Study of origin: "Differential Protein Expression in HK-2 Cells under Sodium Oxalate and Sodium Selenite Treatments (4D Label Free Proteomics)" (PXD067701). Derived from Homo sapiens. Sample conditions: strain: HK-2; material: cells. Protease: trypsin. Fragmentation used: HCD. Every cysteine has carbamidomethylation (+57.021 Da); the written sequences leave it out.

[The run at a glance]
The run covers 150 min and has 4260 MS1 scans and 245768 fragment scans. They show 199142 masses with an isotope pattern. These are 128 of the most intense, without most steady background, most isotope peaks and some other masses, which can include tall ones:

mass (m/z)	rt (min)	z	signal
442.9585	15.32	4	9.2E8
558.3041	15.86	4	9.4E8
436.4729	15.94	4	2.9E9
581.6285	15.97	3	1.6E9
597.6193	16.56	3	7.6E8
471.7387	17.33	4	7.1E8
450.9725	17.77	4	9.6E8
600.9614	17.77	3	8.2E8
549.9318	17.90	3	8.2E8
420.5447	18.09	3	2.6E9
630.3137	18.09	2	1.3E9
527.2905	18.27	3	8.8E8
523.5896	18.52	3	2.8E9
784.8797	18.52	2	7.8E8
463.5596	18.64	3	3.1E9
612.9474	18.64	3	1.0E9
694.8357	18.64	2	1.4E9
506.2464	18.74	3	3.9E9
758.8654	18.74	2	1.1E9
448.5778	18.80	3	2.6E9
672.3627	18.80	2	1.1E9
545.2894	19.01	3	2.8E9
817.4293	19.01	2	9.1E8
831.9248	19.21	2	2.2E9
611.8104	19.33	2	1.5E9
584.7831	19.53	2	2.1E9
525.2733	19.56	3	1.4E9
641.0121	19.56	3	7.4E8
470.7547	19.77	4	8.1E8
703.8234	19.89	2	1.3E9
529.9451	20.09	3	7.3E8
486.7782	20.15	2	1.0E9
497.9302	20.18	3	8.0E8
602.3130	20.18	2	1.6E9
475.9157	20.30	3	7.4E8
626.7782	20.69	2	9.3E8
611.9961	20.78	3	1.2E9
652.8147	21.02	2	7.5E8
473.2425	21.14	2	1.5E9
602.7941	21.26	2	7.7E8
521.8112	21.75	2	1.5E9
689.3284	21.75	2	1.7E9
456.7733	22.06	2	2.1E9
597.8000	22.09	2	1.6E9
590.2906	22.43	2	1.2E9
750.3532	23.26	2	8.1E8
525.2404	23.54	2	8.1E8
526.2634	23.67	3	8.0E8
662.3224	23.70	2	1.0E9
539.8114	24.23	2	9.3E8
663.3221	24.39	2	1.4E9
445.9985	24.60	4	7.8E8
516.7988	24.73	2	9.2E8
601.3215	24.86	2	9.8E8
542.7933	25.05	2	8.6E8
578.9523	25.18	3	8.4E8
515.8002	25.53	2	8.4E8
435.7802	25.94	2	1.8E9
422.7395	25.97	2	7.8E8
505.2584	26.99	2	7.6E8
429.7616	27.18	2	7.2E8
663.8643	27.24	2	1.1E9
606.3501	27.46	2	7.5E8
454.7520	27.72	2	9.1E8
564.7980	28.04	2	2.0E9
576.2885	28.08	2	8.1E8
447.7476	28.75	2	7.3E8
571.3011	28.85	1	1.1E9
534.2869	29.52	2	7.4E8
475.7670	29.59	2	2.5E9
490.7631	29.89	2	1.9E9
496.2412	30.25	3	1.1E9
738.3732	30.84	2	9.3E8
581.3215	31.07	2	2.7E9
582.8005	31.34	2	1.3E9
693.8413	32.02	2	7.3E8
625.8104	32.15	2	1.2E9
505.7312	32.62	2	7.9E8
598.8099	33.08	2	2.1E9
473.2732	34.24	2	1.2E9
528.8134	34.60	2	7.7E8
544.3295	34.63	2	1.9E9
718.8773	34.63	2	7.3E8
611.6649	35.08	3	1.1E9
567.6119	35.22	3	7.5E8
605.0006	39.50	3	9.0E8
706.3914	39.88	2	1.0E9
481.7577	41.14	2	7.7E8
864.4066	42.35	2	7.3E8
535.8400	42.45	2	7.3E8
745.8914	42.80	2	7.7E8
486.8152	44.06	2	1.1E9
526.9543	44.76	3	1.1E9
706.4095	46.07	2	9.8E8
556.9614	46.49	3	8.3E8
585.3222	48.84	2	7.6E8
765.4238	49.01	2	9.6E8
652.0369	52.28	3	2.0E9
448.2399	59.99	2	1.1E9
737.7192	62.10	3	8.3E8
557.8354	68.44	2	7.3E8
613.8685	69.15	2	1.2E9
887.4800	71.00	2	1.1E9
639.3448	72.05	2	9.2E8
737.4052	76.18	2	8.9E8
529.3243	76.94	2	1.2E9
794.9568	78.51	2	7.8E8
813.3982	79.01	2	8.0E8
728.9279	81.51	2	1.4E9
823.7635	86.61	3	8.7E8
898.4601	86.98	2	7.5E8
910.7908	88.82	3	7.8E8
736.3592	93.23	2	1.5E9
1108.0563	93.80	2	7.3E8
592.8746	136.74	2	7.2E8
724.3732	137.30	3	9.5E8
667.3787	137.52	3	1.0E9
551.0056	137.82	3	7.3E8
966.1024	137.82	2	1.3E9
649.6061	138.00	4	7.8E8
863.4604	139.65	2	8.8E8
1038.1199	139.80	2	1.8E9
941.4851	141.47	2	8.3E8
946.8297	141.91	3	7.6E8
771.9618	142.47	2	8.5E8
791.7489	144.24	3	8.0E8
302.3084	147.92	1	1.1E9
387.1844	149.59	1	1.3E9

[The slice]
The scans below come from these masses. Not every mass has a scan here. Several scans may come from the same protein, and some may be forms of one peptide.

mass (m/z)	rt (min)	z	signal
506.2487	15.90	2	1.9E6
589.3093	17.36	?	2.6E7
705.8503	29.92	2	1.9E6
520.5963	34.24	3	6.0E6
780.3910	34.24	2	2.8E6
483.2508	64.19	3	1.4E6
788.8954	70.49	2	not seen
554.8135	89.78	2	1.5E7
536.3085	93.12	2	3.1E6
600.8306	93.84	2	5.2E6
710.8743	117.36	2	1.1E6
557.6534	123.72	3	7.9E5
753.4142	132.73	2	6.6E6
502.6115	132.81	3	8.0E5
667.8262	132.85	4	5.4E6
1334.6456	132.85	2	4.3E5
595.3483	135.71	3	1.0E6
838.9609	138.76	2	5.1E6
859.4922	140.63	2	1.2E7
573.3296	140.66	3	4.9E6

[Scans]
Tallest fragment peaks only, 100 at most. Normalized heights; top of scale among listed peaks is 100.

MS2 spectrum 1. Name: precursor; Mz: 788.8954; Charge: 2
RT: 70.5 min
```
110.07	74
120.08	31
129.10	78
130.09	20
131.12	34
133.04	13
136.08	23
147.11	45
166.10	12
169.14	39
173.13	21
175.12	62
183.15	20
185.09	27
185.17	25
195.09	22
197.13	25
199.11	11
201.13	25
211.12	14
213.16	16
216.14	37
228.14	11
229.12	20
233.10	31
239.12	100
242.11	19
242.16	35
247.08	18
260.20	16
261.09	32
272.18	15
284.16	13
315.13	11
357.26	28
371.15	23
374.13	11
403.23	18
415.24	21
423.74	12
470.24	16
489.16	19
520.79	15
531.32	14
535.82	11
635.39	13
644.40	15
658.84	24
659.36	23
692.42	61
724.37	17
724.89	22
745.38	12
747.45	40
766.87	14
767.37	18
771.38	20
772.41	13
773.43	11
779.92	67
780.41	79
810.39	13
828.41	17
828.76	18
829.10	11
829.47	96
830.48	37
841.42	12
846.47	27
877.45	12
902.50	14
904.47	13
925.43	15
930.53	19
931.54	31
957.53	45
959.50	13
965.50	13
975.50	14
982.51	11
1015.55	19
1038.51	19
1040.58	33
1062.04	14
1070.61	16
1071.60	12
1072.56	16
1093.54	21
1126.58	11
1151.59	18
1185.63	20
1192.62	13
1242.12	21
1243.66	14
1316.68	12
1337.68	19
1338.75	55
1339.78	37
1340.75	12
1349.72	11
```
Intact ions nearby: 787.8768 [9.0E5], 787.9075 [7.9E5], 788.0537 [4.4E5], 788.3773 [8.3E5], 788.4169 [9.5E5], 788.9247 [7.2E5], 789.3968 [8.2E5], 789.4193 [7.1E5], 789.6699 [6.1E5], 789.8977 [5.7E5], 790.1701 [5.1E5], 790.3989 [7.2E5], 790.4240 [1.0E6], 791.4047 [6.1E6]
Best match: EMMDLQHGSLFLR
Conf.: near certain, 99%
Runners-up: none
Assigned peaks: 829.47 y7, 110.07 imm. H, 175.12 y1, 692.42 y6, 957.53 y8, 261.09 b2, 233.10 a2, 120.08 imm. F, 658.84 y11^2, 415.24 y7^2, 1185.63 y10, 724.37 y12^2, 1070.61 y9, 531.32 y4-NH3, 635.39 y5, 1316.68 y11, 374.13 b3-H2O

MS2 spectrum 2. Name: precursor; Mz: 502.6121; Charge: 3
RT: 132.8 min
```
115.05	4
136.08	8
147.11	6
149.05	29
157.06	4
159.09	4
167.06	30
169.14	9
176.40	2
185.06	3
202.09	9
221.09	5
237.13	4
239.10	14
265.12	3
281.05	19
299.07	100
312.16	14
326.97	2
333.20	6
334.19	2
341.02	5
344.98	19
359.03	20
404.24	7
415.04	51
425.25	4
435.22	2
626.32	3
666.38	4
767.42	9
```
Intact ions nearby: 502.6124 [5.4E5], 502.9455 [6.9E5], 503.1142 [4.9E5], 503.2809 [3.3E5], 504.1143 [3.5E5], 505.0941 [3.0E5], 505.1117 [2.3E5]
Best match: SNPVDILTYVAWK
Conf.: very likely, 90%
Runners-up: none
Assigned peaks: 202.09 b2, 767.42 y6, 136.08 imm. Y, 404.24 y3, 333.20 y2, 147.11 y1, 159.09 imm. W, 666.38 y5, 626.32 b6, 185.06 b2-NH3

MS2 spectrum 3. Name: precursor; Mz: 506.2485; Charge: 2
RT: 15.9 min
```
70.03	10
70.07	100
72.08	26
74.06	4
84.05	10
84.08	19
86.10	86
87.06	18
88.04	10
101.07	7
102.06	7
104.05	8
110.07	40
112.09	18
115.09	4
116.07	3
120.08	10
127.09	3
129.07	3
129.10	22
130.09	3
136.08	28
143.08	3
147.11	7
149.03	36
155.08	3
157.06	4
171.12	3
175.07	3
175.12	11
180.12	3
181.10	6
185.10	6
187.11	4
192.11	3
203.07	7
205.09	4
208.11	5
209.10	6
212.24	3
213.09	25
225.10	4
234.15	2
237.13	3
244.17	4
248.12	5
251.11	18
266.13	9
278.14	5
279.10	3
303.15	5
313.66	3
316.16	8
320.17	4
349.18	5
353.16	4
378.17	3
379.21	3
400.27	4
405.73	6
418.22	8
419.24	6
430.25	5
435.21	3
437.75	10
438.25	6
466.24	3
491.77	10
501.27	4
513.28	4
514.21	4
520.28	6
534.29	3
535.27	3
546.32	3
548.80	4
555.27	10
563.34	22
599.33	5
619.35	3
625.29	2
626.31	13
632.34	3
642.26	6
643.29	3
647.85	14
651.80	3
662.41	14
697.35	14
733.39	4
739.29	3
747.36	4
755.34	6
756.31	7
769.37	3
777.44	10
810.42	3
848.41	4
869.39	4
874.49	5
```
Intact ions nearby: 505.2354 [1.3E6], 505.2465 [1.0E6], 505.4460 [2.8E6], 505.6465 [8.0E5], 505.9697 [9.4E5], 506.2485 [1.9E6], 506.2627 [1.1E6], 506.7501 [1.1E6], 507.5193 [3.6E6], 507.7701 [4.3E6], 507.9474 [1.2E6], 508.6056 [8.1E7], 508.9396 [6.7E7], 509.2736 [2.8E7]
Best match: DYNVTANSK
Conf.: likely, 75%
Runners-up: something unlisted (long shot, 25%)
Assigned peaks: 136.08 imm. Y, 72.08 imm. V, 129.10 y1-H2O, 84.08 imm. K-NH3, 251.11 a2, 87.06 imm. N, 88.04 a1, 147.11 y1, 520.28 y5, 733.39 y7, 74.06 imm. T, 130.09 y1-NH3, 619.35 y6, 279.10 b2, 234.15 y2

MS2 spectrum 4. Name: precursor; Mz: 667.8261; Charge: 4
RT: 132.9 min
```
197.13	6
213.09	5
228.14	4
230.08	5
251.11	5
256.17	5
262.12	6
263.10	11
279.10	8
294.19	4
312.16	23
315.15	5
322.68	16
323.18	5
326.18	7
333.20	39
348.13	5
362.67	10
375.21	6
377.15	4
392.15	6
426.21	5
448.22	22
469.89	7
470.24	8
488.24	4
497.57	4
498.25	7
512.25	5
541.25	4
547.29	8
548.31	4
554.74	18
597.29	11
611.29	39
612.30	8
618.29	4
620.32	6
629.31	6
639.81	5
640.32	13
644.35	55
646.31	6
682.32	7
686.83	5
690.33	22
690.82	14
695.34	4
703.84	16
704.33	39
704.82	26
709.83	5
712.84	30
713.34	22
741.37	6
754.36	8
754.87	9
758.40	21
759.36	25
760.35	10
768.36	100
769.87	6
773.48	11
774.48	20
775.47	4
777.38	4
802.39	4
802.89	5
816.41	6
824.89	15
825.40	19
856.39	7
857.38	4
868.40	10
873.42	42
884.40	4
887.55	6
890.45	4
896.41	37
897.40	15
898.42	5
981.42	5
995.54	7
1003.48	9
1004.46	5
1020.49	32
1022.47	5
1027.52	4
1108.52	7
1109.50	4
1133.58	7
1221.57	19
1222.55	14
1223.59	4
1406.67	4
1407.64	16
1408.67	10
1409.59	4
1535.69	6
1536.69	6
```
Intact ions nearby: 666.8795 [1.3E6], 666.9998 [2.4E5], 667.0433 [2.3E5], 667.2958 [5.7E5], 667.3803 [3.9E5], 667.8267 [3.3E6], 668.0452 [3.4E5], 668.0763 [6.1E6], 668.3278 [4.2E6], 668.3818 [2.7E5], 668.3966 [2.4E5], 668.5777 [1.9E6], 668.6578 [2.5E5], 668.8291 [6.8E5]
Best match: YDTEHLHPDLWQIFDNPVDWK
Conf.: near certain, 99%
Runners-up: none
Assigned peaks: 768.36 b12^2, 644.35 y5, 873.42 y7, 704.33 b11^2, 333.20 y2, 611.29 b10^2, 896.41 b7, 1020.49 y8, 759.36 b12-H2O^2, 312.16 PVD internal, 448.22 y3, 758.40 y6, 1221.57 b10, 554.74 b9^2, 322.68 y5^2, 1407.64 b11, 824.89 b13^2, 640.32 PDLWQ internal, 263.10 FD internal, 1003.48 y8-NH3, 279.10 b2, 547.29 y4, 856.39 y7-NH3, 469.89 b11^3, 1133.58 y9, 1536.69 b12 isotope, 741.37 y6-NH3, 1535.69 b12, 251.11 a2, 898.42 b14^2, 512.25 PDLW internal, 213.09 PD internal, 1004.46 b16-NH3^2, 230.08 DN internal, 695.34 b11-H2O^2, 377.15 FDN internal

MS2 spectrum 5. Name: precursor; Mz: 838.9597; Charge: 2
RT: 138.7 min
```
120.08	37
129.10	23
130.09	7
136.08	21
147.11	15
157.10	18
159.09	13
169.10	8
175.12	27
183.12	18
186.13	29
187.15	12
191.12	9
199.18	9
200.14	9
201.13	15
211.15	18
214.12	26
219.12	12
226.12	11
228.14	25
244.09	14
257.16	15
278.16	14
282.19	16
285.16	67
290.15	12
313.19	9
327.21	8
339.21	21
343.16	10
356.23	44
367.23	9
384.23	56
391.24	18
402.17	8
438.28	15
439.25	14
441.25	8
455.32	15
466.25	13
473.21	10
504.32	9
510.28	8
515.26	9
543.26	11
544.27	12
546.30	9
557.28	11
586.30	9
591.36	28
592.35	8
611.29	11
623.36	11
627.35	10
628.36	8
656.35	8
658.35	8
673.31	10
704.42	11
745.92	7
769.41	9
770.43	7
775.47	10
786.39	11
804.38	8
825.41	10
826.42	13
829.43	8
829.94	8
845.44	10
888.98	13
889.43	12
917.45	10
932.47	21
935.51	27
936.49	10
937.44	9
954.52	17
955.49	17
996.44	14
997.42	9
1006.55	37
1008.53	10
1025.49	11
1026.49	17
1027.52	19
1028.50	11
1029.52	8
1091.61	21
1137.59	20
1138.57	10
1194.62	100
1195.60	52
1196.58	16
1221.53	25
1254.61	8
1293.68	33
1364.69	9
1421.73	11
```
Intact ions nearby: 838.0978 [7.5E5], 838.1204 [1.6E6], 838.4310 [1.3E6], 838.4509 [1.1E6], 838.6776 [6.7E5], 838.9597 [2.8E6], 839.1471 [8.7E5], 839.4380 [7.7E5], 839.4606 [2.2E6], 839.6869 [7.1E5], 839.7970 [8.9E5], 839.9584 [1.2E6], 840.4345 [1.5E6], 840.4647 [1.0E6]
Best match: VGVGAVGMACAISILMK
Conf.: near certain, 99%
Runners-up: none
Assigned peaks: 1194.62 y11, 285.16 GVGA internal, 384.23 b5, 356.23 a5, 1006.55 y9, 1293.68 y12, 591.36 y5, 935.51 y8, 214.12 GVG internal, 228.14 VGA internal, 129.10 a2, 1137.59 y10, 391.24 y3, 157.10 b2, 147.11 y1, 278.16 y2, 1421.73 y14, 775.47 y7, 1364.69 y13, 313.19 b4, 504.32 y4, 327.21 VGAV internal, 829.94 parent-H2O^2, 130.09 y1-NH3

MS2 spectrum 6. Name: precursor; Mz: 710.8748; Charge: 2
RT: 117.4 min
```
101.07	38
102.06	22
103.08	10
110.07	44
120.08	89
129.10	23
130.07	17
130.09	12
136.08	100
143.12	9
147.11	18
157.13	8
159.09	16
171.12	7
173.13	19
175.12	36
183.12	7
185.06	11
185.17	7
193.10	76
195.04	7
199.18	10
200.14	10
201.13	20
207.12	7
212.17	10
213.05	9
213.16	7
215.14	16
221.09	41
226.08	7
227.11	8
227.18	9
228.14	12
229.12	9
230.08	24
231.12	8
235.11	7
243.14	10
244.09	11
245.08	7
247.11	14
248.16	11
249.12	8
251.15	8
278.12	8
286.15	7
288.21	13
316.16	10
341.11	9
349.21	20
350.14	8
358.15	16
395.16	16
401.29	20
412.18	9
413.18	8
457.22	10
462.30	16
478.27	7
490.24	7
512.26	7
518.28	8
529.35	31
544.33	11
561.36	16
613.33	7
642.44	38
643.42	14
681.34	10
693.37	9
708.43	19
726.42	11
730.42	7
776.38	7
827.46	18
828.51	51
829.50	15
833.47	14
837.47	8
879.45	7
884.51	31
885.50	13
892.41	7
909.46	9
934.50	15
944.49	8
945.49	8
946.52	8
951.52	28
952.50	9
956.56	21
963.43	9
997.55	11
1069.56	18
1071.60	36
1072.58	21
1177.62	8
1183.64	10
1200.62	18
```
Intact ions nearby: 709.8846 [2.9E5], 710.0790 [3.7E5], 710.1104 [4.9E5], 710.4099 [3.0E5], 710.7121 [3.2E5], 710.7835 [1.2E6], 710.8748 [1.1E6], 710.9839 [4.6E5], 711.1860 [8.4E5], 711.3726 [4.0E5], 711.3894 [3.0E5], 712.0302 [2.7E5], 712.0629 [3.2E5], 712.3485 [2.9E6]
Best match: GYEDQWLQLLR
Conf.: near certain, 99%
Runners-up: none
Assigned peaks: 136.08 imm. Y, 193.10 a2, 828.51 y6, 221.09 b2, 101.07 imm. Q, 642.44 y5, 1071.60 y8, 175.12 y1, 529.35 y4, 102.06 imm. E, 956.56 y7, 401.29 y3, 159.09 imm. W, 288.21 y2, 1183.64 y9-NH3, 350.14 b3

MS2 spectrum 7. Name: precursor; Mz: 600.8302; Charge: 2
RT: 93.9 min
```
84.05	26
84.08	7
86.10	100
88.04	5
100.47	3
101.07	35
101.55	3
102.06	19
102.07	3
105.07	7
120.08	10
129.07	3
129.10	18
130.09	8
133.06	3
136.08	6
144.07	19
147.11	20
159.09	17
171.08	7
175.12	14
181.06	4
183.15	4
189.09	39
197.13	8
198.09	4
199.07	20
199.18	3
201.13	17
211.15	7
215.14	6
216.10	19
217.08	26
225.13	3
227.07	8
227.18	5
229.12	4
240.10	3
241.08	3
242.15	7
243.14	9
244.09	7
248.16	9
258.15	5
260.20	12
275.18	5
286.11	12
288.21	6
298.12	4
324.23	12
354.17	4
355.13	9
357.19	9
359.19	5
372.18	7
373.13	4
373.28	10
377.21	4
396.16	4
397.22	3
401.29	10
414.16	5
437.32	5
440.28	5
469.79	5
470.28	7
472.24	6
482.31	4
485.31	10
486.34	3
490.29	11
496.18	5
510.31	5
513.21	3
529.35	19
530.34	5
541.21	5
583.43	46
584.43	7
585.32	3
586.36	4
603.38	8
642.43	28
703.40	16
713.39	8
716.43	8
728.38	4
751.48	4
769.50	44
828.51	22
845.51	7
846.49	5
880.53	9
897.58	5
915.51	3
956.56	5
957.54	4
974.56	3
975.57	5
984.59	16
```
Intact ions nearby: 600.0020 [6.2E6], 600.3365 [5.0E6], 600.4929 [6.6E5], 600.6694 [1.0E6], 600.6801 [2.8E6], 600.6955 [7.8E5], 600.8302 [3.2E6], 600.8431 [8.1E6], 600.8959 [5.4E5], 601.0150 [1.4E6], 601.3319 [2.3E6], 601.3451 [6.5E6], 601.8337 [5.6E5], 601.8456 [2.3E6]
Compared with scan 6, this peptide measures about 220.09 Da lighter. The peaks in common include scan 6's y1, y2, y3, y4, y5, y6 and y7.
Best match: EDQWLQLLR
Conf.: near certain, 99%
Runners-up: none
Assigned peaks: 86.10 imm. L/I, 101.07 imm. Q, 642.43 y5, 84.05 imm. E-H2O, 217.08 a2, 828.51 y6, 529.35 y4, 102.06 a1, 159.09 imm. W, 175.12 y1, 401.29 y3, 355.13 b3-H2O, 227.07 b2-H2O, 470.28 y7-NH3^2, 288.21 y2, 956.56 y7, 88.04 imm. D, 541.21 b4-H2O, 373.13 b3

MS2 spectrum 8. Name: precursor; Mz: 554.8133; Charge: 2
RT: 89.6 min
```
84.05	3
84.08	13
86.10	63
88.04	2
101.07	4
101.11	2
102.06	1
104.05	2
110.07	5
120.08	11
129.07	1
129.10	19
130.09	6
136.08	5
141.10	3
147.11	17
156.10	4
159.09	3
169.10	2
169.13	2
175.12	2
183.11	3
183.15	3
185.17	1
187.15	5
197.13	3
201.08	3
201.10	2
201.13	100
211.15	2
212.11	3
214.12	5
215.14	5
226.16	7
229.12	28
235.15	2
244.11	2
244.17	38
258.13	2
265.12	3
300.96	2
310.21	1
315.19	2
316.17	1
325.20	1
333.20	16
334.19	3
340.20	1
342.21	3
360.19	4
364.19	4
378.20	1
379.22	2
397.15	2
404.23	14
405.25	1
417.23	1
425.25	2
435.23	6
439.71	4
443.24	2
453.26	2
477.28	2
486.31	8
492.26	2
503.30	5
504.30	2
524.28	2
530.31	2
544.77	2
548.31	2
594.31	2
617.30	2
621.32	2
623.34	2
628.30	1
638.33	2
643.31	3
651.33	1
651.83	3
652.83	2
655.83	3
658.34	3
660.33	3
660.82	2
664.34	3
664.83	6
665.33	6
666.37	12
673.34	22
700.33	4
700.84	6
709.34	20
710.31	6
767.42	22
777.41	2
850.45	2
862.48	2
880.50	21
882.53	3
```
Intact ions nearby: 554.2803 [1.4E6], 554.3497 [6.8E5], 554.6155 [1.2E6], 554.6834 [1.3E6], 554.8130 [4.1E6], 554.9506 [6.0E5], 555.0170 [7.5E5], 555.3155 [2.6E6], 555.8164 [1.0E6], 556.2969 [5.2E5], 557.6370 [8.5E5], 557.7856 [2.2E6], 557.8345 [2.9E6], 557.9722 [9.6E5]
Compared with scan 2, the neutral mass is about 397.20 Da lighter. Shared peaks include that scan's y1, y2, y3, y5 and y6. Shifted by that mass: scan 2's b6 to 229.12 (b2 here).
Best match: DILTYVAWK
Conf.: near certain, 99%
Runners-up: none
Assigned peaks: 201.13 a2, 86.10 imm. L/I, 229.12 b2, 767.42 y6, 880.50 y7, 129.10 y1-H2O, 147.11 y1, 333.20 y2, 404.23 y3, 84.08 imm. K-NH3, 666.37 y5, 435.23 TYVA internal, 130.09 y1-NH3, 503.30 y4, 136.08 imm. Y, 187.15 LT-CO internal, 215.14 LT internal, 364.19 TYV internal, 197.13 LT-H2O internal, 342.21 b3, 265.12 TY internal, 159.09 imm. W, 258.13 AW internal, 88.04 a1, 101.11 imm. K, 477.28 LTYV internal, 316.17 y2-NH3

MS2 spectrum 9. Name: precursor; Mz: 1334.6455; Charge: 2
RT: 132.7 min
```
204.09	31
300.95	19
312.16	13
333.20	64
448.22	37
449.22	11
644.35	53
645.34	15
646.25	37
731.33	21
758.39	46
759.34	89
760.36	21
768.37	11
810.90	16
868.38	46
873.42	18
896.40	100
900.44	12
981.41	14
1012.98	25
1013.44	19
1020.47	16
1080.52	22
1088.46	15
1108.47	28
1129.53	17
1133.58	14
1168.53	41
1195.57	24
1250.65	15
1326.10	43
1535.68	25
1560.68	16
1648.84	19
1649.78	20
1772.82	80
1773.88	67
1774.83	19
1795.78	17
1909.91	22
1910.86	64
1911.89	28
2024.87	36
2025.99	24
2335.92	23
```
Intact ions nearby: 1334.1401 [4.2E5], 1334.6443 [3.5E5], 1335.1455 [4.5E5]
Same neutral mass as scan 4, in a different charge state and at about the same time. Recurring here: that scan's b12, y2, y3, y5, y6, y7, y8 and y9.
Best match: YDTEHLHPDLWQIFDNPVDWK
Conf.: near certain, 99%
Runners-up: none
Assigned peaks: 896.40 b7, 759.34 b6, 1910.86 b15, 333.20 y2, 644.35 y5, 758.39 y6, 1326.10 parent-NH3^2, 1168.53 b19^2, 646.25 b5, 448.22 y3, 1108.47 b9, 1535.68 b12, 1195.57 y19^2, 1909.91 y15, 1080.52 y17^2, 873.42 y7, 1020.47 y8, 1133.58 y9

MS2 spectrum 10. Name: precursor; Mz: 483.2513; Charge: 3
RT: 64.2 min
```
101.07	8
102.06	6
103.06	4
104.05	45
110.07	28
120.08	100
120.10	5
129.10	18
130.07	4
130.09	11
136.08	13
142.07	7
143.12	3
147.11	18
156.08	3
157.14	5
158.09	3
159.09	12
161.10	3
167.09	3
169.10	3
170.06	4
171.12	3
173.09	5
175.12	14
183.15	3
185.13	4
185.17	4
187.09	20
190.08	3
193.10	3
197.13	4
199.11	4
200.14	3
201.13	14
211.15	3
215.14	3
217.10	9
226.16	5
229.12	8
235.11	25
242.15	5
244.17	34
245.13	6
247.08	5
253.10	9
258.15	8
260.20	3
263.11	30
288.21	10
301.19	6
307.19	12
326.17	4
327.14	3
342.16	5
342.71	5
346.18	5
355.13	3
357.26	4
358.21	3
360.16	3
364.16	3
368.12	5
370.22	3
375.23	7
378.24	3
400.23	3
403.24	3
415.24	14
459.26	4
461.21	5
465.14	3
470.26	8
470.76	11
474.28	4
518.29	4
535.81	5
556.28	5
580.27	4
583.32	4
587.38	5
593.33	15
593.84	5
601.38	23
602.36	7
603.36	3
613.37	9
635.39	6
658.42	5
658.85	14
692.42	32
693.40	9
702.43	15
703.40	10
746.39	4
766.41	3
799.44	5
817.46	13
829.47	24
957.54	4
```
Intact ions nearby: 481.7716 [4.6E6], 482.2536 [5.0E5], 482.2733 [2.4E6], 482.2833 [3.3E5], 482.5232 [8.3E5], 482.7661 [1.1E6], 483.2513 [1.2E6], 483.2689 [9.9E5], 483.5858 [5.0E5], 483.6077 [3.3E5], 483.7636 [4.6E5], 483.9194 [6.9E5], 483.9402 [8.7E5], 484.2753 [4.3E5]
Against scan 1, the neutral mass is about 129.04 Da lighter. Shared peaks include that scan's y1, y5, y6, y7, y7^2, y8 and y11^2.
Best match: MMDLQHGSLFLR
Conf.: near certain, 99%
Runners-up: none
Assigned peaks: 120.08 imm. F, 104.05 imm. M, 692.42 y6, 110.07 imm. H, 829.47 y7, 593.33 y10^2, 175.12 y1, 415.24 y7^2, 658.85 y11^2, 470.76 y8-NH3^2, 288.21 y2, 470.26 y8-H2O^2, 101.07 imm. Q, 258.15 GSL internal, 635.39 y5, 535.81 y9^2, 957.54 y8, 158.09 y1-NH3, 360.16 MDL internal

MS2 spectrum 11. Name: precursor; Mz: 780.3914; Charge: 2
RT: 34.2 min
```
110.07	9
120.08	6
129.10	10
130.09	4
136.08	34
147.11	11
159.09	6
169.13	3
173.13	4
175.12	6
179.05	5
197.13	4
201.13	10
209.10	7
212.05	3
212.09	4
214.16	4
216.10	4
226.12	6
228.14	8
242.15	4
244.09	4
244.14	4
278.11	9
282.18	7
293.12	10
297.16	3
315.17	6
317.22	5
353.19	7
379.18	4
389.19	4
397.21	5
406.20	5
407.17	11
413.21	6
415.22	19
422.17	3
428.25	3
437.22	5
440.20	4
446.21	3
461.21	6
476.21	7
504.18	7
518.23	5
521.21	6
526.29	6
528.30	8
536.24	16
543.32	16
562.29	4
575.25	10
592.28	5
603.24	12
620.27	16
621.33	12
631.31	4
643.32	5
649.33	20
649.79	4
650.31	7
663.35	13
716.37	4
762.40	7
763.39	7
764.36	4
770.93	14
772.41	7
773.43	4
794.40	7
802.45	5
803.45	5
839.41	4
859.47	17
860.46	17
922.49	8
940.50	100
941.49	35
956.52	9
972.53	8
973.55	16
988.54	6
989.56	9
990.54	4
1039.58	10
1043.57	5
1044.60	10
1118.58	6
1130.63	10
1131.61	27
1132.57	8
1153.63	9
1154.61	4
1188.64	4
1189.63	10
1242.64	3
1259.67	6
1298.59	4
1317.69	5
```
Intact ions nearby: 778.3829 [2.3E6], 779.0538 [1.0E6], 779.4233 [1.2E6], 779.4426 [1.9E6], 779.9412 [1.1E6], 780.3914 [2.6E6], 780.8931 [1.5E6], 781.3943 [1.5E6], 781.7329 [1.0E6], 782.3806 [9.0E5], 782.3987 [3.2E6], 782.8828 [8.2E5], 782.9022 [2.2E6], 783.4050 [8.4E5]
Best match: GGYENVPTVDIHMK
Conf.: near certain, 99%
Runners-up: none
Assigned peaks: 940.50 y8, 136.08 imm. Y, 415.22 y3, 620.27 b6, 603.24 b6-NH3, 147.11 y1, 129.10 y1-H2O, 1039.58 y9, 110.07 imm. H, 1153.63 y10, 528.30 y4, 922.49 y8-H2O, 504.18 b5-NH3, 526.29 PTVDI internal, 521.21 b5, 413.21 PTVD internal, 130.09 y1-NH3

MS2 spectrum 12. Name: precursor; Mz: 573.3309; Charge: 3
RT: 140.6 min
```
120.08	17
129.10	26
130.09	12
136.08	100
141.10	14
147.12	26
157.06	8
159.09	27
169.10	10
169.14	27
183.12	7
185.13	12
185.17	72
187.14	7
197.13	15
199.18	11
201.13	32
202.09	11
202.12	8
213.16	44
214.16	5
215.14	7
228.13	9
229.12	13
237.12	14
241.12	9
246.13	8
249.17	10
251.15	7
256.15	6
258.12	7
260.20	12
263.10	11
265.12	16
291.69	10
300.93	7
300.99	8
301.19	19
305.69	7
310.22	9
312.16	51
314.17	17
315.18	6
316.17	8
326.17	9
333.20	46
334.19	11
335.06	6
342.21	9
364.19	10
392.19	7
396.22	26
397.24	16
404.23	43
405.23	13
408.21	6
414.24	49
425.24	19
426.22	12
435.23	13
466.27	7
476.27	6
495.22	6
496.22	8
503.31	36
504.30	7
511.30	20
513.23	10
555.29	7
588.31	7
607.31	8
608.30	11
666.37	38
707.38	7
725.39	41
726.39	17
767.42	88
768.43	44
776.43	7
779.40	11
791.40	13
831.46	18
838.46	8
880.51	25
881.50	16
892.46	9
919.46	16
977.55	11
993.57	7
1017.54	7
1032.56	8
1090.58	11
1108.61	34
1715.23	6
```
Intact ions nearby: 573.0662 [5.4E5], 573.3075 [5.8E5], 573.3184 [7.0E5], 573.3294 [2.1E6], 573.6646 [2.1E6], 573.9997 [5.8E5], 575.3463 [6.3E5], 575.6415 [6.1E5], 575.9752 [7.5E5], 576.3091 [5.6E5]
Against scan 2, the neutral mass is about 212.16 Da heavier. Shared peaks include that scan's y1, y2, y3, y5 and y6. Moved by the same mass: scan 2's b2 to 414.24 (b4 here), b6 to 838.46 (b8 here).
Best match: IVSNPVDILTYVAWK
Conf.: near certain, 99%
Runners-up: none
Assigned peaks: 136.08 imm. Y, 767.42 y6, 185.17 a2, 312.16 PVD internal, 414.24 b4, 333.20 y2, 213.16 b2, 404.23 y3, 725.39 b7, 666.37 y5, 503.31 y4, 1108.61 y9, 201.13 DI-CO internal, 169.14 PV-CO internal, 159.09 imm. W, 129.10 y1-H2O, 396.22 b4-H2O, 147.12 y1, 880.51 y7, 511.30 b5, 425.24 PVDI internal, 265.12 TY internal, 197.13 PV internal, 237.12 TY-CO internal, 435.23 TYVA internal, 229.12 DI internal, 130.09 y1-NH3, 202.09 SN internal, 1090.58 y9-H2O, 364.19 TYV internal, 342.21 DIL internal, 316.17 y2-NH3, 838.46 b8, 707.38 b7-H2O, 215.14 LT internal, 993.57 y8, 187.14 LT-CO internal

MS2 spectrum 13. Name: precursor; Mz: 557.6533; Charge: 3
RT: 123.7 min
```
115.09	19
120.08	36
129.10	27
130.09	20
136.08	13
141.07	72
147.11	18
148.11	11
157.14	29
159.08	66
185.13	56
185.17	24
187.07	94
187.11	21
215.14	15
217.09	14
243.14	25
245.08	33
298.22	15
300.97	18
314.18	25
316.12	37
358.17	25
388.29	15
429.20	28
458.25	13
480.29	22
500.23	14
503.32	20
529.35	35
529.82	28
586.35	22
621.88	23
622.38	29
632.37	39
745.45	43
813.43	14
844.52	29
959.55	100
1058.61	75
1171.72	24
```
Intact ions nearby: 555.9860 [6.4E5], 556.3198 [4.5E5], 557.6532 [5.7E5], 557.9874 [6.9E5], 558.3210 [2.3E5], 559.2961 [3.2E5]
Best match: ADELALVDVLEDKLK
Conf.: toss-up, 50%
Runners-up: ADELALVDVIEDKLK (toss-up, 50%)
Mass alone cannot separate the I and L versions.
Assigned peaks, assuming the first: 959.55 y8, 187.07 b2, 1058.61 y9, 159.08 a2, 185.13 LA internal, 745.45 y6, 632.37 y5, 316.12 b3, 245.08 DE internal, 157.14 LA-CO internal, 622.38 y11^2 isotope, 844.52 y7, 429.20 b4, 529.82 y9^2, 129.10 y1-H2O, 1171.72 y10, 621.88 y11^2, 586.35 y10^2, 130.09 y1-NH3, 503.32 y4, 147.11 y1, 298.22 LAL internal, 388.29 y3, 500.23 b5, 217.09 DE-CO internal

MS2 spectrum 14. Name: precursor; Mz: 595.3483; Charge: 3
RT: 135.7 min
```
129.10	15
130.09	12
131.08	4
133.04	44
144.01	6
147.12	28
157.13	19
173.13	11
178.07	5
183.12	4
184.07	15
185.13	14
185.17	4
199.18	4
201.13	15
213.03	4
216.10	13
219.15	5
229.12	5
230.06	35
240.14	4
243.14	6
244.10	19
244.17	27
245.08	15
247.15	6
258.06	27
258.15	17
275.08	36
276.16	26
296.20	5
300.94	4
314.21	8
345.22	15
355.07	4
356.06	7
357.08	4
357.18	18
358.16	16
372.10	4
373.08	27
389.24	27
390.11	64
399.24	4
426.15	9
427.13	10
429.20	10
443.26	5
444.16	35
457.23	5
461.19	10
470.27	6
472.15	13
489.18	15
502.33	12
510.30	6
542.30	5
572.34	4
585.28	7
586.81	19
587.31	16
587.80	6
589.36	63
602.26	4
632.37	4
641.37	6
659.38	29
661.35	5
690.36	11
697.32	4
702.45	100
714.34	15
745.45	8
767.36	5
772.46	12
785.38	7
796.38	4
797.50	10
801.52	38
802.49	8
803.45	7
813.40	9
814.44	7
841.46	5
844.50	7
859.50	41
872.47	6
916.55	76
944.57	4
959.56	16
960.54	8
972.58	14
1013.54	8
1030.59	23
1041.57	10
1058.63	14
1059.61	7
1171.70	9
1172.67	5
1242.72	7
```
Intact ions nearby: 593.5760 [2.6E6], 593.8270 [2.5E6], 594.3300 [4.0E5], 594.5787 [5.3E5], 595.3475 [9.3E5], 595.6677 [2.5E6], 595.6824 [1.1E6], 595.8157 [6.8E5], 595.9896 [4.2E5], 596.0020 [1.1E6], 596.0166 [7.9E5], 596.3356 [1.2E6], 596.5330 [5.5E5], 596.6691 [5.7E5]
Best match: LADELALVDVLEDKLK
Conf.: toss-up, 45%
Runners-up: LADELALVDVIEDKLK (toss-up, 45%)
Mass alone cannot separate the I and L versions.
Assigned peaks, assuming the first: 147.12 y1, 157.13 a2, 959.56 y8, 129.10 y1-H2O, 185.13 b2, 1058.63 y9, 130.09 y1-NH3, 429.20 b4, 1041.57 y9-NH3, 1171.70 y10, 745.45 y6, 1242.72 y11, 844.50 y7, 632.37 y5

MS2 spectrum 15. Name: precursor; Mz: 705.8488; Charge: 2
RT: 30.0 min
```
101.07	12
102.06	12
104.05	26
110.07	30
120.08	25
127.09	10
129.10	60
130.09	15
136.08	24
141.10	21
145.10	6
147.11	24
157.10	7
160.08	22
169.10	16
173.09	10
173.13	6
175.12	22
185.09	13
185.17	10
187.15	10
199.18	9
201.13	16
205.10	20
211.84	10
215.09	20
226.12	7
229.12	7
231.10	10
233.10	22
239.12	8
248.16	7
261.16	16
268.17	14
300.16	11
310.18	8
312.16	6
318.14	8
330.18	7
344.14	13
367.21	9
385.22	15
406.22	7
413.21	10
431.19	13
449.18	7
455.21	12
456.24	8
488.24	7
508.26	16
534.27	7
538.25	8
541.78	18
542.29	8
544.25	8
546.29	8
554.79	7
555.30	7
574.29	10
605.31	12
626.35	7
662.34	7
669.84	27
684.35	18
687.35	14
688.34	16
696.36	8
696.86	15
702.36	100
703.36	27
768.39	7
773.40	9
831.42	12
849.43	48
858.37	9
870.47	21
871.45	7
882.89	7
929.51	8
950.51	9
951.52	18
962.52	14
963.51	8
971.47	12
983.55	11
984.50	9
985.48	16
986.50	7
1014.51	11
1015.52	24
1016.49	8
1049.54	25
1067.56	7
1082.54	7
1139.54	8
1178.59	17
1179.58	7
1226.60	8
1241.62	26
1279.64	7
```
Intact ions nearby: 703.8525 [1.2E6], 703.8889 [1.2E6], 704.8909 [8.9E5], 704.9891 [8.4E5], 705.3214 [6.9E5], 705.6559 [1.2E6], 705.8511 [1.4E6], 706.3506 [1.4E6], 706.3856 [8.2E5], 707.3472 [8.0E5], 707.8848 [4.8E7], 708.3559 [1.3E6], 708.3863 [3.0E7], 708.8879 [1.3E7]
Best match: MTESLFPGYHTK
Conf.: near certain, 99%
Runners-up: none
Assigned peaks: 702.36 y6, 129.10 y1-H2O, 849.43 y7, 110.07 imm. H, 104.05 imm. M, 120.08 imm. F, 1049.54 y9, 147.11 y1, 136.08 imm. Y, 233.10 b2, 205.10 a2, 215.09 b2-H2O, 684.35 y6-H2O, 1178.59 y10, 385.22 y3, 130.09 y1-NH3, 962.52 y8, 344.14 b3-H2O, 605.31 y5, 831.42 y7-H2O, 102.06 imm. E, 367.21 y3-H2O, 544.25 b5-H2O, 449.18 b4, 248.16 y2, 1279.64 y11

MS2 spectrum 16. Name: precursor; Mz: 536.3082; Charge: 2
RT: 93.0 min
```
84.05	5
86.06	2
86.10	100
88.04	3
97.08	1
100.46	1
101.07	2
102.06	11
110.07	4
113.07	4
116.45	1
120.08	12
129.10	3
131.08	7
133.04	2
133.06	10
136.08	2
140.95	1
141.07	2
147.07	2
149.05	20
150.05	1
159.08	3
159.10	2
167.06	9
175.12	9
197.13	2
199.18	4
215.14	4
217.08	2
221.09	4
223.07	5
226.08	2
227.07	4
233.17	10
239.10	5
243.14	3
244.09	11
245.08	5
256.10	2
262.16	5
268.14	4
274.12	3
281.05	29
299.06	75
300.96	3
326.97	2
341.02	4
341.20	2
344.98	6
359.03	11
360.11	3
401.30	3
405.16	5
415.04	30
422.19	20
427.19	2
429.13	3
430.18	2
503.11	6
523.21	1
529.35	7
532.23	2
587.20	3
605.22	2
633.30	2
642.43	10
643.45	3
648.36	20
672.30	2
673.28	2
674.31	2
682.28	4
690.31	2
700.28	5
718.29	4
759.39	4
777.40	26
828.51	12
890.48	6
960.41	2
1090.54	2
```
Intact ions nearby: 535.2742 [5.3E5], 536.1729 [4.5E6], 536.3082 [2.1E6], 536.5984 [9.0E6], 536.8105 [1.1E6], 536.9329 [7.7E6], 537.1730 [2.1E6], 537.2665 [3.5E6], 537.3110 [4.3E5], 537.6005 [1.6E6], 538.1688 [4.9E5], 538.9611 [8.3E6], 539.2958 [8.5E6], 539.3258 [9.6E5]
Best match: DQWLQLLR
Conf.: toss-up, 40%
Runners-up: something unlisted (toss-up, 60%)
Assigned peaks: 86.10 imm. L/I, 828.51 y6, 244.09 b2, 642.43 y5, 175.12 y1, 529.35 y4, 84.05 imm. Q-NH3, 227.07 b2-NH3, 88.04 a1, 401.30 y3, 430.18 b3, 101.07 imm. Q, 226.08 b2-H2O

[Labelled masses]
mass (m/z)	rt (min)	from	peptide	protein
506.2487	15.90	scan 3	DYNVTANSK (uncertain)	LDHA, if the peptide is right
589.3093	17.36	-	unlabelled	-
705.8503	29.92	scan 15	MTESLFPGYHTK	PLOD3
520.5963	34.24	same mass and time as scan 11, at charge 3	GGYENVPTVDIHMK	PLOD3
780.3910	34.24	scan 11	GGYENVPTVDIHMK	PLOD3
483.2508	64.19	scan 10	MMDLQHGSLFLR	LDHA
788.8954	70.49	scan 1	EMMDLQHGSLFLR	LDHA
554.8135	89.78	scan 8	DILTYVAWK	LDHA (or a close relative)
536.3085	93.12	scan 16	DQWLQLLR (only a guess)	PLOD3, if the peptide is right
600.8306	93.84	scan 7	EDQWLQLLR	PLOD3
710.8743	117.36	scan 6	GYEDQWLQLLR	PLOD3
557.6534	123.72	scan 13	ADELALVDVLEDKLK (I or L uncertain)	LDHA (or a close relative)
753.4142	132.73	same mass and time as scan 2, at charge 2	SNPVDILTYVAWK	LDHA (or a close relative)
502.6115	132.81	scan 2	SNPVDILTYVAWK	LDHA (or a close relative)
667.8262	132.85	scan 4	YDTEHLHPDLWQIFDNPVDWK	PLOD3
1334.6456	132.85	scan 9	YDTEHLHPDLWQIFDNPVDWK	PLOD3
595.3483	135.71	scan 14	LADELALVDVLEDKLK (I or L uncertain)	LDHA (or a close relative)
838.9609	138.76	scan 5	VGVGAVGMACAISILMK	LDHA
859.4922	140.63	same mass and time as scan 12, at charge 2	IVSNPVDILTYVAWK	LDHA (or a close relative)
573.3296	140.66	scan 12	IVSNPVDILTYVAWK	LDHA (or a close relative)

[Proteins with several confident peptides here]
- Scans 1, 2, 5, 8, 10, 12, 13 and 14: 8 peptides of L-lactate dehydrogenase A chain (LDHA, P00338). These scans cover residues 26-42, 44-59, 61-73 and 135-149 of its 332 residues. 5 of the peptides could also come from a close relative. Scan 3 may belong here too.
- Scans 4, 6, 7, 9, 11 and 15: 5 peptides of Multifunctional procollagen lysine hydroxylase and glycosyltransferase LH3 (PLOD3, O60568). These scans cover residues 521-541, 602-615, 618-628 and 634-645 of its 738 residues. Scan 16 may belong here too.